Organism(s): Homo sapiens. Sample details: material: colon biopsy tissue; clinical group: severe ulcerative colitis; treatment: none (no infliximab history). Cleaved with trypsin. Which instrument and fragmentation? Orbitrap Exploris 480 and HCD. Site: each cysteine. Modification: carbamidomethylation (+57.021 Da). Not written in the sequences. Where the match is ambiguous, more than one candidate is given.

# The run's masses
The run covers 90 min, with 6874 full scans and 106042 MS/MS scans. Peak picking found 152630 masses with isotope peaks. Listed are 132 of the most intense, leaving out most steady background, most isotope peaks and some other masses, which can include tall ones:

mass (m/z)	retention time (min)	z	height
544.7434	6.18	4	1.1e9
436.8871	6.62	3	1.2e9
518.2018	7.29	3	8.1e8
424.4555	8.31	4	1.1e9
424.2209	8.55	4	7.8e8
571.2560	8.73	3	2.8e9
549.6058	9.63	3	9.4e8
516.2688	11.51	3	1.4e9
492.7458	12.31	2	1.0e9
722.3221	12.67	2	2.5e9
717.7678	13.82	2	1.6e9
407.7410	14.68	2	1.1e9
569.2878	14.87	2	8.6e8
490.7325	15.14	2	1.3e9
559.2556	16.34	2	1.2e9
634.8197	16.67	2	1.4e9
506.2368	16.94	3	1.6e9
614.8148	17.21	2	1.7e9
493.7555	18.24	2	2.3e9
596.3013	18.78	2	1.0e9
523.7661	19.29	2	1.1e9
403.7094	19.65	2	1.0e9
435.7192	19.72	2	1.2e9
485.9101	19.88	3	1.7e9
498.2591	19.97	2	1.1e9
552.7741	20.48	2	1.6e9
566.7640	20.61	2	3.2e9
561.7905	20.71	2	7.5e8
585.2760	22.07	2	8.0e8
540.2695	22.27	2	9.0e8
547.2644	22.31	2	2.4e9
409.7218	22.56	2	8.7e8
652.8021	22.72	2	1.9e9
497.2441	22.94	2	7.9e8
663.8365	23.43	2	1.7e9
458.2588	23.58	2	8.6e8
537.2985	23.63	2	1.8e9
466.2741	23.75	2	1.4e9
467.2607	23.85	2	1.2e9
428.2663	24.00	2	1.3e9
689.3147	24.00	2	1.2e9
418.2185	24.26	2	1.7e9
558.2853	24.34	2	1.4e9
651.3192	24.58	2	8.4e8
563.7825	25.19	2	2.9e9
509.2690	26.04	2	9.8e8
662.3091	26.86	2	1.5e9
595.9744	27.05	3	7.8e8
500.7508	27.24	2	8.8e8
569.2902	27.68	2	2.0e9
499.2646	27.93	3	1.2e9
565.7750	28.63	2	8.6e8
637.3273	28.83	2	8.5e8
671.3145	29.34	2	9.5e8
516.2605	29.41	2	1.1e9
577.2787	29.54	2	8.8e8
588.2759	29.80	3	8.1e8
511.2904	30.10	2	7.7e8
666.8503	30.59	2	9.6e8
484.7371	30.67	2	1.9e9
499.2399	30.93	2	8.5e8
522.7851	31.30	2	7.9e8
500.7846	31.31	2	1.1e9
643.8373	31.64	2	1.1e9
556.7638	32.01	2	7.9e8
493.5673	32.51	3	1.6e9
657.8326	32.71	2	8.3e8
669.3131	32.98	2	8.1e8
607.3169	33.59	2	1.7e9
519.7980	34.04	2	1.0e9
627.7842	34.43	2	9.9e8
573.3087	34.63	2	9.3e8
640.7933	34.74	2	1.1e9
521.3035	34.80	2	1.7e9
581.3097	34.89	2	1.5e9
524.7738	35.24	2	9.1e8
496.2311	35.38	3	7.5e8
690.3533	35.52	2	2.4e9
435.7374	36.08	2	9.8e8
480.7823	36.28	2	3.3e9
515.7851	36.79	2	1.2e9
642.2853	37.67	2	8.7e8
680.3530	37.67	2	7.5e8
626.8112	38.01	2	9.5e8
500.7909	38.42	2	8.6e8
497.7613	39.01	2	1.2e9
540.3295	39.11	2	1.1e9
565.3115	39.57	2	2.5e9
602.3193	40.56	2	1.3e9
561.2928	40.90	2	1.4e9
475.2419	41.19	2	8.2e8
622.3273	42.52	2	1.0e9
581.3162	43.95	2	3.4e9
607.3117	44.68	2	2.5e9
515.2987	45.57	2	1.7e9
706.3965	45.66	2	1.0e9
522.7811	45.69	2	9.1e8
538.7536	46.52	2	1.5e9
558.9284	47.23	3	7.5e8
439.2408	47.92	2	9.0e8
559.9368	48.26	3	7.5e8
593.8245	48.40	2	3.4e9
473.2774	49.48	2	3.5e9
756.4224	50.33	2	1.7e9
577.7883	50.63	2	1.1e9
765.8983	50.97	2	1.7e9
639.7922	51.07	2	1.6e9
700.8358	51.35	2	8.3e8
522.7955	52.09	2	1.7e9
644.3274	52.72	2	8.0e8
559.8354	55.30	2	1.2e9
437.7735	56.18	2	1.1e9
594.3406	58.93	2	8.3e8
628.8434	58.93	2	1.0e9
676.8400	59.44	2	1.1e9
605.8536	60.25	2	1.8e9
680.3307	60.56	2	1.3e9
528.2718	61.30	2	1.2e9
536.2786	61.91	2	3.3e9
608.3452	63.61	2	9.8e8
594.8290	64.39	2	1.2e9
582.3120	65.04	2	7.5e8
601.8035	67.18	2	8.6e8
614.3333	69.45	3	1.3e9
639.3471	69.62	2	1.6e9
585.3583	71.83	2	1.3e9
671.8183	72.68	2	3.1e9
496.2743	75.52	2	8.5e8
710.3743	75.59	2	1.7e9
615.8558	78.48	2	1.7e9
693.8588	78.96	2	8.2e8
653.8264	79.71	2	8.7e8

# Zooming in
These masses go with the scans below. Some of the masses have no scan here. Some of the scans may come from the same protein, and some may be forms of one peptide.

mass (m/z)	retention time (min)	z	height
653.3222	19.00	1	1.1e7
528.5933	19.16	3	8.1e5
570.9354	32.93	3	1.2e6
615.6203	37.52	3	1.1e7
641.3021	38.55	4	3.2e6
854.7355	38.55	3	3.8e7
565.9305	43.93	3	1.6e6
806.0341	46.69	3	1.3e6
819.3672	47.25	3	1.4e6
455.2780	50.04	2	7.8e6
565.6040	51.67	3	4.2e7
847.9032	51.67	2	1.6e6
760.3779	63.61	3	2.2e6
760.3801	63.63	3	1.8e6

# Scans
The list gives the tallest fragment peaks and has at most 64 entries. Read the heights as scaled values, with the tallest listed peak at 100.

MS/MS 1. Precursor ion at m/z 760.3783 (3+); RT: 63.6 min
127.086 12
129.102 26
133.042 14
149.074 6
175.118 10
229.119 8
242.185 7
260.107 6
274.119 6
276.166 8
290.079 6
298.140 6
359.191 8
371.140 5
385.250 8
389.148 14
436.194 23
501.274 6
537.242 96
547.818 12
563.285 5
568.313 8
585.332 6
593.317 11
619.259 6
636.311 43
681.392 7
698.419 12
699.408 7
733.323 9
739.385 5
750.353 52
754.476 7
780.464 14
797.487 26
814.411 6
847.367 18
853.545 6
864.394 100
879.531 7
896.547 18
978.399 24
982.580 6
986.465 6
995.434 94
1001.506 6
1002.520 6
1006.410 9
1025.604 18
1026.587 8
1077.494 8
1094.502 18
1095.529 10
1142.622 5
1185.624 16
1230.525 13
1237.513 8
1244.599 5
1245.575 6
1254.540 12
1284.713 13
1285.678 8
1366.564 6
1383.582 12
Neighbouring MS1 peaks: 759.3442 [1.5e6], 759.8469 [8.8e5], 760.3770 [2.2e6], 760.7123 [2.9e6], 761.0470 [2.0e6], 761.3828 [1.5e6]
Annotated peaks: [(175.118, "y1"), (276.166, "y2"), (436.194, "y3"), (537.242, "y4"), (636.311, "y5"), (750.353, "y6"), (864.394, "y7"), (995.434, "y8"), (1094.502, "y9"), (1254.540, "y10"), (1383.582, "y11"), (242.185, "b2"), (585.332, "b5"), (698.419, "b6"), (797.487, "b7"), (896.547, "b8"), (1025.604, "b9"), (1185.624, "b10"), (593.317, "b10 2+"), (733.323, "y6-NH3"), (847.367, "y7-NH3"), (978.399, "y8-NH3"), (1237.513, "y10-NH3"), (619.259, "y10-NH3 2+"), (1366.564, "y11-NH3"), (568.313, "b5-NH3"), (681.392, "b6-NH3"), (780.464, "b7-NH3"), (879.531, "b8-NH3"), (229.119, "internal VE"), (260.107, "internal CV"), (290.079, "internal EC"), (371.140, "internal VEC-H2O"), (389.148, "internal VEC"), (133.042, "Imm-C(cam)")]
Proposed sequence: LKDGK(carb)LVVECVMNNVTCTR, probability 0.85

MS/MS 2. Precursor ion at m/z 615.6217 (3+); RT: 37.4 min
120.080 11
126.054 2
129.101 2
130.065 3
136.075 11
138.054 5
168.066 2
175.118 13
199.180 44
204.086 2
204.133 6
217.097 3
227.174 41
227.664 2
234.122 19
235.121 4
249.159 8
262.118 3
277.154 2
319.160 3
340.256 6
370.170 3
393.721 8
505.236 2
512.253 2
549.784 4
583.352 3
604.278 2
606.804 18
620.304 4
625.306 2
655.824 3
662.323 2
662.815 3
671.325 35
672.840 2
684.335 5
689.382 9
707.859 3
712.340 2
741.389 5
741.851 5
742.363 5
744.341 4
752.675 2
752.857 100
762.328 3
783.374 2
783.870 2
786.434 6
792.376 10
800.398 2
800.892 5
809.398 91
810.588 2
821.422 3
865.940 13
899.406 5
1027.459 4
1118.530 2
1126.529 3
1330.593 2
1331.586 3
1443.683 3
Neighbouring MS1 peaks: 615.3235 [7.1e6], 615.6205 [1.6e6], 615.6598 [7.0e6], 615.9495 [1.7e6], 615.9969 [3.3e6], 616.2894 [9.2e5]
Annotated peaks: [(204.133, "y2"), (319.160, "y3"), (505.236, "y4"), (762.328, "y6"), (899.406, "y7"), (1027.459, "y8"), (1126.529, "y9"), (620.304, "y10 2+"), (655.824, "y11 2+"), (684.335, "y12 2+"), (741.851, "y13 2+"), (792.376, "y14 2+"), (262.118, "b2"), (129.101, "y1-H2O"), (744.341, "y6-H2O"), (783.374, "y14-H2O 2+"), (783.870, "y14-NH3 2+"), (800.398, "b8-H2O"), (234.122, "a2"), (120.080, "Imm-F")]
Proposed sequence: NFTDGALVQHQEWDGK, probability 0.99

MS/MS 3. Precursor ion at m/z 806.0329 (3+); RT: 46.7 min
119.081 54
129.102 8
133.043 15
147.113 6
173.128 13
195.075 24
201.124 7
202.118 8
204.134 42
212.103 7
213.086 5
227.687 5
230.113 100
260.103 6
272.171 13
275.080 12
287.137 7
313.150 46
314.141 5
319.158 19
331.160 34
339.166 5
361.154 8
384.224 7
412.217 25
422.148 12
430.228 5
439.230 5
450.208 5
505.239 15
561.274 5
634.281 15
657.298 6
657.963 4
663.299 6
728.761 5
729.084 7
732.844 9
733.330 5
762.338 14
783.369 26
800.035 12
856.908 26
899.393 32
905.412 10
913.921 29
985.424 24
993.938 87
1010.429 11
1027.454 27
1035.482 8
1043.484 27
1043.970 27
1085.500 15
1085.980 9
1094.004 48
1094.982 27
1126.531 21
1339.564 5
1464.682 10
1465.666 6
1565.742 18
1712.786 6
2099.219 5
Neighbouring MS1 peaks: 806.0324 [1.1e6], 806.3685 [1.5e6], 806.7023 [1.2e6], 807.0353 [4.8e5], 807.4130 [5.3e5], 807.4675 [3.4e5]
Relative to scan 2, this peptide measures about 571.23 Da heavier. The peaks in common include that scan's y2, y3, y4, y6, y7, y8 and y9.
Annotated peaks: [(147.113, "y1"), (204.134, "y2"), (319.158, "y3"), (505.239, "y4"), (634.281, "y5"), (762.338, "y6"), (899.393, "y7"), (450.208, "y7 2+"), (1027.454, "y8"), (1126.531, "y9"), (1464.682, "y13"), (732.844, "y13 2+"), (1565.742, "y14"), (783.369, "y14 2+"), (1712.786, "y15"), (856.908, "y15 2+"), (913.921, "y16 2+"), (993.938, "y17 2+"), (1094.004, "y19 2+"), (230.113, "b2"), (331.160, "b3"), (430.228, "b4"), (129.102, "y1-H2O"), (1010.429, "y8-NH3"), (905.412, "y16-NH3 2+"), (985.424, "y17-NH3 2+"), (212.103, "b2-H2O"), (213.086, "b2-NH3"), (313.150, "b3-H2O"), (412.217, "b4-H2O"), (202.118, "a2"), (800.035, "precursor-H2O 3+"), (173.128, "internal TV-CO"), (201.124, "internal TV"), (260.103, "internal VC"), (275.080, "internal CN"), (339.166, "internal D(-h2o)GAL"), (361.154, "internal TVC"), (422.148, "internal CNF"), (133.043, "Imm-C(cam)")]
Proposed sequence: TQTVCNFTD(-h2o)GALVQHQEWDGK, probability 0.80

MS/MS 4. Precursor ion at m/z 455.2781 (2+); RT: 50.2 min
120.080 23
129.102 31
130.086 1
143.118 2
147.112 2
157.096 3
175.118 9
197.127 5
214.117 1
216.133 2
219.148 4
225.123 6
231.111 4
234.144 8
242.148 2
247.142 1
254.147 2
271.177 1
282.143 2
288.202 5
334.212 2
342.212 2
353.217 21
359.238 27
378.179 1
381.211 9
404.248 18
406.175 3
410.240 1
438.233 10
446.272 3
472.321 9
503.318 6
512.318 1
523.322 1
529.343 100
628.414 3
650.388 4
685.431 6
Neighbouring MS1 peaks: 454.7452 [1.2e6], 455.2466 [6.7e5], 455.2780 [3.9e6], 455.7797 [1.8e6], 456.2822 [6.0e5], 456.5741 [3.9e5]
Annotated peaks: [(175.118, "y1"), (288.202, "y2"), (359.238, "y3"), (472.321, "y4"), (529.343, "y5"), (628.414, "y6"), (685.431, "y7"), (225.123, "b2"), (282.143, "b3"), (381.211, "b4"), (438.233, "b5"), (271.177, "y2-NH3"), (342.212, "y3-NH3"), (512.318, "y5-NH3"), (197.127, "a2"), (254.147, "a3"), (353.217, "a4"), (410.240, "a5"), (446.272, "precursor-H2O 2+"), (129.102, "internal GV-CO"), (157.096, "internal GV"), (214.117, "internal GVG"), (242.148, "internal GIA")]
Proposed sequence: (pyro)-ELGVGIALR, probability 0.75

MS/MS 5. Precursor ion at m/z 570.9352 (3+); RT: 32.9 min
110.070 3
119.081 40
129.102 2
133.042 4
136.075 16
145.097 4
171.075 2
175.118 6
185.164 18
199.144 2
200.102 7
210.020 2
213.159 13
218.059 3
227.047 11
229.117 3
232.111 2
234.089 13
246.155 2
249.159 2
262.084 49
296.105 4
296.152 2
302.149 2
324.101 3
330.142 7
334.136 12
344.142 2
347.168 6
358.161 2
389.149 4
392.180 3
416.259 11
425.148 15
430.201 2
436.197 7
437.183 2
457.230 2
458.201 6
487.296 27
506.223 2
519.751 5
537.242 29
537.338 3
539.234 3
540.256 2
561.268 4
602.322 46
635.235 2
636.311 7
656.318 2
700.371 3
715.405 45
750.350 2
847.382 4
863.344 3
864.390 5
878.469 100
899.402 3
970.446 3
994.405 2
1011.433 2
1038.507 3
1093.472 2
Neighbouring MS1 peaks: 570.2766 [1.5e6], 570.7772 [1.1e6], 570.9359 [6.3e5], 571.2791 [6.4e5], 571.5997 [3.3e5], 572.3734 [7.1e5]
Relative to scan 1, this peptide measures about 568.33 Da lighter. The peaks in common include scan 1's y1, y3, y4, y5, y6 and y7.
Annotated peaks: [(175.118, "y1"), (436.197, "y3"), (537.242, "y4"), (636.311, "y5"), (750.350, "y6"), (864.390, "y7"), (1011.433, "y8"), (506.223, "y8 2+"), (213.159, "b2"), (700.371, "b6"), (847.382, "y7-NH3"), (994.405, "y8-NH3"), (1093.472, "y9-NH3"), (185.164, "a2"), (133.042, "Imm-C(cam)")]
Proposed sequence: LVVECVM(ox)NNVTCTR, probability 0.99

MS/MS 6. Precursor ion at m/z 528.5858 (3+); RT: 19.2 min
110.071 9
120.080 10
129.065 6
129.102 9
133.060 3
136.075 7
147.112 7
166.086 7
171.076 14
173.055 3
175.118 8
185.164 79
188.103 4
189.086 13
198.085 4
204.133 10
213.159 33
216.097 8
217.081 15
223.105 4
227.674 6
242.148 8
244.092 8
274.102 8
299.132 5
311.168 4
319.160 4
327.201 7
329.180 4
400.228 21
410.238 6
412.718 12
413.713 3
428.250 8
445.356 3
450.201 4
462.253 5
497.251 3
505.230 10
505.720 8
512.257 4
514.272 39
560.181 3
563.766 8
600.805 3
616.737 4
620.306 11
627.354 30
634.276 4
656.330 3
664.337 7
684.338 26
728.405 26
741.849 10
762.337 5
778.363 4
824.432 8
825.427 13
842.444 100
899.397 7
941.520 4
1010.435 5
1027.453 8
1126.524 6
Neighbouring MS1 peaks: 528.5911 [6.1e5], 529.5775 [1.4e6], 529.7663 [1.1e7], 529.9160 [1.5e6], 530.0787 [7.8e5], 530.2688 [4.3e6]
Compared with scan 2, the neutral mass is about 261.11 Da lighter. The peaks in common include scan 2's y3, y6, y7, y8, y9, y10 2+, y12 2+ and y13 2+.
Annotated peaks: [(147.112, "y1"), (204.133, "y2"), (319.160, "y3"), (634.276, "y5"), (762.337, "y6"), (899.397, "y7"), (450.201, "y7 2+"), (1027.453, "y8"), (1126.524, "y9"), (563.766, "y9 2+"), (620.306, "y10 2+"), (684.338, "y12 2+"), (741.849, "y13 2+"), (217.081, "b2"), (274.102, "b3"), (129.102, "y1-H2O"), (1010.435, "y8-NH3"), (505.230, "y8-H2O 2+"), (505.720, "y8-NH3 2+"), (189.086, "a2"), (242.148, "internal GAL"), (244.092, "internal DGA"), (110.071, "Imm-H")]
Proposed sequence: TDGALVQHQEWDGK, probability 0.99

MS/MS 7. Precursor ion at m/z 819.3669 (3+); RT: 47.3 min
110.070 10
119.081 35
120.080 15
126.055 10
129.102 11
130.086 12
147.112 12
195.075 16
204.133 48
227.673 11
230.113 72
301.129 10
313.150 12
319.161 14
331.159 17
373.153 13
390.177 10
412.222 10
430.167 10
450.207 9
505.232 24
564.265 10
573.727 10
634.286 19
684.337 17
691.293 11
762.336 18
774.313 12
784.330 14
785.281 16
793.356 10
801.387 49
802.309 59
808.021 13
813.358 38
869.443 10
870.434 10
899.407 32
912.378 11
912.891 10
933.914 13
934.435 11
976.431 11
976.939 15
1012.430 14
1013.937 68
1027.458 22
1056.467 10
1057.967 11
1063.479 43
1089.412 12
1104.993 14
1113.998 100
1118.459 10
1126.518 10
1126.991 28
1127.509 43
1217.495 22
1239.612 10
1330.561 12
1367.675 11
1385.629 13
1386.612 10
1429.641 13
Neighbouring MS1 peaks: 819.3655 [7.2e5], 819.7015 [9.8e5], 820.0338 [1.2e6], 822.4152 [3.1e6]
Against scan 2, the neutral mass is about 611.24 Da heavier. Shared peaks include that scan's y2, y3, y4, y6, y7, y8, y9 and y12 2+.
Annotated peaks: [(147.112, "y1"), (204.133, "y2"), (319.161, "y3"), (505.232, "y4"), (634.286, "y5"), (762.336, "y6"), (899.407, "y7"), (450.207, "y7 2+"), (1027.458, "y8"), (1126.518, "y9"), (1239.612, "y10"), (1367.675, "y12"), (684.337, "y12 2+"), (933.914, "y16 2+"), (1013.937, "y17 2+"), (1063.479, "y18 2+"), (1113.998, "y19 2+"), (230.113, "b2"), (331.159, "b3"), (1089.412, "b9"), (1217.495, "b11"), (1330.561, "b12"), (1429.641, "b13"), (976.431, "b17 2+"), (1126.991, "b19 2+"), (129.102, "y1-H2O"), (130.086, "y1-NH3"), (1104.993, "y19-H2O 2+"), (313.150, "b3-H2O"), (412.222, "b4-H2O"), (1118.459, "b19-NH3 2+"), (813.358, "precursor-H2O 3+"), (110.070, "Imm-H"), (120.080, "Imm-F"), (976.939, "b17 2+ isotope")]
Proposed sequence: TQTVCNFTDGALVQHQEWDGK and a sodium ion in place of a proton (+21.982 Da), position not fixed by the fragments, probability 0.90

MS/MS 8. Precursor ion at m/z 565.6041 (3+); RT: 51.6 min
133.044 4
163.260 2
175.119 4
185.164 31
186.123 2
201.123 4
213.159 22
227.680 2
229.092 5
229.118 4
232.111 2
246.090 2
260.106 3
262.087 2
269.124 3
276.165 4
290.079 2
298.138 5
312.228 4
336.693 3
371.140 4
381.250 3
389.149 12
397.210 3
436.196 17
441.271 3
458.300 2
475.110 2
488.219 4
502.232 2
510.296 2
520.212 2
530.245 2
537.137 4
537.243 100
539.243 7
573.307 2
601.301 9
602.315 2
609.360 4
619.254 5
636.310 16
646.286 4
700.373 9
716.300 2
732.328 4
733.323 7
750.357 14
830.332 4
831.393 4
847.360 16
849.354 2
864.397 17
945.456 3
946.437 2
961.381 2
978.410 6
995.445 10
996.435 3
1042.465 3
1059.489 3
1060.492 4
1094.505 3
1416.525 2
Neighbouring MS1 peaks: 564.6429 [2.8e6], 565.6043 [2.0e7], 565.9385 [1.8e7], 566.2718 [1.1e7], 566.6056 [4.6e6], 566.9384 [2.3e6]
Relative to scan 5, the neutral mass is about 15.99 Da lighter. Shared peaks include scan 5's b2, b6, y1, y3, y4, y5, y6 and y7. Shifted by that mass: that scan's y8 to 995.445.
Annotated peaks: [(175.119, "y1"), (276.165, "y2"), (436.196, "y3"), (537.243, "y4"), (269.124, "y4 2+"), (636.310, "y5"), (750.357, "y6"), (864.397, "y7"), (995.445, "y8"), (1094.505, "y9"), (213.159, "b2"), (312.228, "b3"), (441.271, "b4"), (601.301, "b5"), (700.373, "b6"), (945.456, "b8"), (1059.489, "b9"), (520.212, "y4-NH3"), (733.323, "y6-NH3"), (847.360, "y7-NH3"), (978.410, "y8-NH3"), (539.243, "y9-NH3 2+"), (619.254, "y10-NH3 2+"), (1042.465, "b9-NH3"), (185.164, "a2"), (573.307, "a5"), (201.123, "internal VT"), (229.092, "internal NN"), (229.118, "internal VE"), (232.111, "internal CV-CO"), (246.090, "internal MN"), (260.106, "internal CV"), (262.087, "internal TC"), (290.079, "internal EC"), (371.140, "internal VEC-H2O"), (389.149, "internal VEC"), (488.219, "internal VVEC"), (133.044, "Imm-C(cam)")]
Proposed sequence: LVVECVMNNVTCTR, probability 0.99

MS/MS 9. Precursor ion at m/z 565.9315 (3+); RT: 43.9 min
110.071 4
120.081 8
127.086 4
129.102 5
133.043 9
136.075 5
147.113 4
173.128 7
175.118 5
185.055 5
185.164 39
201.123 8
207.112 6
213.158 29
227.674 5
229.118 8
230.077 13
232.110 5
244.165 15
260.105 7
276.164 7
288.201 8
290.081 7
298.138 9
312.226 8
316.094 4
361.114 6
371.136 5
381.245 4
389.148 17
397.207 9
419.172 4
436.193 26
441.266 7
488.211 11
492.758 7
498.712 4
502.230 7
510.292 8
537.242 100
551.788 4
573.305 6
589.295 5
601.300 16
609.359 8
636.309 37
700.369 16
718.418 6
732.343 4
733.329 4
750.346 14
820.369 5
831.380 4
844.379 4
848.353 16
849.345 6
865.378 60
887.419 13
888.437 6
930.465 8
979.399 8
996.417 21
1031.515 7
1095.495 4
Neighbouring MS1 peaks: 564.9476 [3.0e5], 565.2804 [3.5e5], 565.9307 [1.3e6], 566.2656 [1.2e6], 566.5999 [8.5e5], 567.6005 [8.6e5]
Relative to scan 8, this peptide measures about 0.98 Da heavier. Recurring here: scan 8's b5, b6, y1, y2, y3, y4, y5 and y6. Moved by the same mass: scan 8's y7 to 865.378, y8 to 996.417, y9 to 1095.495.
Annotated peaks: [(175.118, "y1"), (276.164, "y2"), (436.193, "y3"), (537.242, "y4"), (636.309, "y5"), (750.346, "y6"), (865.378, "y7"), (996.417, "y8"), (498.712, "y8 2+"), (1095.495, "y9"), (213.158, "b2"), (312.226, "b3"), (441.266, "b4"), (601.300, "b5"), (700.369, "b6"), (419.172, "y3-NH3"), (732.343, "y6-H2O"), (733.329, "y6-NH3"), (848.353, "y7-NH3"), (979.399, "y8-NH3"), (185.164, "a2"), (573.305, "a5"), (173.128, "internal VT-CO"), (201.123, "internal VT"), (229.118, "internal VE"), (230.077, "internal N(deam)N"), (232.110, "internal CV-CO"), (260.105, "internal CV"), (290.081, "internal EC"), (361.114, "internal MN(deam)N"), (371.136, "internal VEC-H2O"), (389.148, "internal VEC"), (488.211, "internal VVEC"), (133.043, "Imm-C(cam)")]
Proposed sequence: LVVECVMN(deam)NVTCTR, probability 0.98

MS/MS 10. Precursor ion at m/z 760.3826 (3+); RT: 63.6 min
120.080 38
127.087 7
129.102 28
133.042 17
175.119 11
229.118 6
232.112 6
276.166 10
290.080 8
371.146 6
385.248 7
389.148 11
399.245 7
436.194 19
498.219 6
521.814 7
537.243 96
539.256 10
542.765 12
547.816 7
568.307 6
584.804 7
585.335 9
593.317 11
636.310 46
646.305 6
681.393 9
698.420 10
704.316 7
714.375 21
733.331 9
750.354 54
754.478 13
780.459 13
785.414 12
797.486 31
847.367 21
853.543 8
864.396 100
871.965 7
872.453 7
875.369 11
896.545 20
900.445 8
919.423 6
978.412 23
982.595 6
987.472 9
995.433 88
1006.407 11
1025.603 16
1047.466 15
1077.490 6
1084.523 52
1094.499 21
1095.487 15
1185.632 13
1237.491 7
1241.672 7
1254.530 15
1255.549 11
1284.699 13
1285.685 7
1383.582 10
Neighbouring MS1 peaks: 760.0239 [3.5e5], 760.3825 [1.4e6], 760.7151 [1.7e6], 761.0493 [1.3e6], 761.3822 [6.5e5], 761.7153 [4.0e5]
Same precursor as scan 1 and at about the same time. The peaks in common include scan 1's y4, y5, y6, y7, y8, y9, y10 and y11.
Annotated peaks: [(175.119, "y1"), (276.166, "y2"), (436.194, "y3"), (537.243, "y4"), (636.310, "y5"), (750.354, "y6"), (864.396, "y7"), (995.433, "y8"), (498.219, "y8 2+"), (1094.499, "y9"), (1254.530, "y10"), (1383.582, "y11"), (585.335, "b5"), (698.420, "b6"), (797.486, "b7"), (399.245, "b7 2+"), (896.545, "b8"), (1025.603, "b9"), (1185.632, "b10"), (593.317, "b10 2+"), (1284.699, "b11"), (871.965, "b15 2+"), (733.331, "y6-NH3"), (847.367, "y7-NH3"), (978.412, "y8-NH3"), (1077.490, "y9-NH3"), (1237.491, "y10-NH3"), (568.307, "b5-NH3"), (681.393, "b6-NH3"), (780.459, "b7-NH3"), (584.804, "b10-NH3 2+"), (229.118, "internal VE"), (290.080, "internal EC"), (389.148, "internal VEC"), (133.042, "Imm-C(cam)")]
Proposed sequence: LKDGK(carb)LVVECVMNNVTCTR, probability 0.70; LK(carb)DGKLVVECVMNNVTCTR, probability 0.20
Localization is not certain.

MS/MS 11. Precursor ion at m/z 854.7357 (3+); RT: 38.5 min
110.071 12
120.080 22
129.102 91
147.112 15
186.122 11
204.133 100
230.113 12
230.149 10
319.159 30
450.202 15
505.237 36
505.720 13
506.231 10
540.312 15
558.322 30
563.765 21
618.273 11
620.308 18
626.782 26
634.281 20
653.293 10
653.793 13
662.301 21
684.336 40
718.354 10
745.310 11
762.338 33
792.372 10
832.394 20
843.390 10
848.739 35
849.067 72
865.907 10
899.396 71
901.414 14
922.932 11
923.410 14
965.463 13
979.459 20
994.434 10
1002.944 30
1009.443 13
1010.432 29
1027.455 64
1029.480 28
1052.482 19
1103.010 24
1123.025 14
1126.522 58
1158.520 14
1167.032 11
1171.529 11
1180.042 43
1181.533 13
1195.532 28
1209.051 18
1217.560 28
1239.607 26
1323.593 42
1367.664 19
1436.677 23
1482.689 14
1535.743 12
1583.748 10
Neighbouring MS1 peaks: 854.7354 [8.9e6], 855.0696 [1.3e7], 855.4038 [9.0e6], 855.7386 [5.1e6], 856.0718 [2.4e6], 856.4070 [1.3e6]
Against scan 2, the neutral mass is about 717.34 Da heavier. Shared peaks include that scan's y4, y6, y7, y8, y9, y10 2+, y12 2+ and y14 2+. Moved by the same mass: that scan's b2 to 979.459 (b8 here).
Annotated peaks: [(147.112, "y1"), (204.133, "y2"), (319.159, "y3"), (505.237, "y4"), (634.281, "y5"), (762.338, "y6"), (899.396, "y7"), (450.202, "y7 2+"), (1027.455, "y8"), (1126.522, "y9"), (563.765, "y9 2+"), (1239.607, "y10"), (620.308, "y10 2+"), (1367.664, "y12"), (684.336, "y12 2+"), (1482.689, "y13"), (1583.748, "y14"), (792.372, "y14 2+"), (865.907, "y15 2+"), (922.932, "y16 2+"), (1002.944, "y17 2+"), (1052.482, "y18 2+"), (1103.010, "y19 2+"), (1167.032, "y20 2+"), (1217.560, "y21 2+"), (230.149, "b2"), (558.322, "b5"), (718.354, "b6"), (832.394, "b7"), (979.459, "b8"), (1195.532, "b10"), (626.782, "b11 2+"), (1323.593, "b12"), (662.301, "b12 2+"), (1436.677, "b13"), (1535.743, "b14"), (1029.480, "b18 2+"), (1180.042, "b20 2+"), (129.102, "y1-H2O"), (186.122, "y2-H2O"), (745.310, "y6-NH3"), (1009.443, "y8-H2O"), (1010.432, "y8-NH3"), (505.720, "y8-NH3 2+"), (994.434, "y17-NH3 2+"), (1158.520, "y20-NH3 2+"), (540.312, "b5-H2O"), (618.273, "b11-NH3 2+"), (653.293, "b12-H2O 2+"), (653.793, "b12-NH3 2+"), (1171.529, "b20-NH3 2+"), (848.739, "precursor-H2O 3+"), (849.067, "precursor-NH3 3+"), (230.113, "internal TQ"), (110.071, "Imm-H"), (120.080, "Imm-F")]
Proposed sequence: KTQTVCNFTDGALVQHQEWDGK, probability 0.99

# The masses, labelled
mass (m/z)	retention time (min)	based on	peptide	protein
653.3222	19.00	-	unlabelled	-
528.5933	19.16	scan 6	TDGALVQHQEWDGK	FABP5 (or a close relative)
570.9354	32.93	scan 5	LVVECVM(ox)NNVTCTR	FABP5
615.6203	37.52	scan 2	NFTDGALVQHQEWDGK	FABP5 (or a close relative)
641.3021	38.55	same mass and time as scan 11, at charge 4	KTQTVCNFTDGALVQHQEWDGK	FABP5
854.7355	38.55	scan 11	KTQTVCNFTDGALVQHQEWDGK	FABP5
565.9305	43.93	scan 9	LVVECVMN(deam)NVTCTR	FABP5
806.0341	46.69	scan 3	TQTVCNFTD(-h2o)GALVQHQEWDGK (uncertain)	FABP5 (or a close relative), if the peptide is right
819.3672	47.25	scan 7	TQTVCNFTDGALVQHQEWDGK and a sodium ion in place of a proton (+21.982 Da), position not fixed by the fragments	FABP5 (or a close relative)
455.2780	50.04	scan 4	(pyro)-ELGVGIALR (uncertain)	FABP5, if the peptide is right
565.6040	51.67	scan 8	LVVECVMNNVTCTR	FABP5
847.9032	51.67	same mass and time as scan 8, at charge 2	LVVECVMNNVTCTR	FABP5
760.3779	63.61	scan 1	LKDGK(carb)LVVECVMNNVTCTR	FABP5
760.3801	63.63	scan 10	LKDGK(carb)LVVECVMNNVTCTR (site uncertain)	FABP5

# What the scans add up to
- Scans 1, 2, 5, 6, 7, 8, 9, 10 and 11: 6 peptides of Fatty acid-binding protein 5 (FABP5, Q01469). These scans cover residues 82-103 and 111-129 of its 135 residues. 3 of the peptides could also come from a close relative. Scans 3 and 4 may belong here too.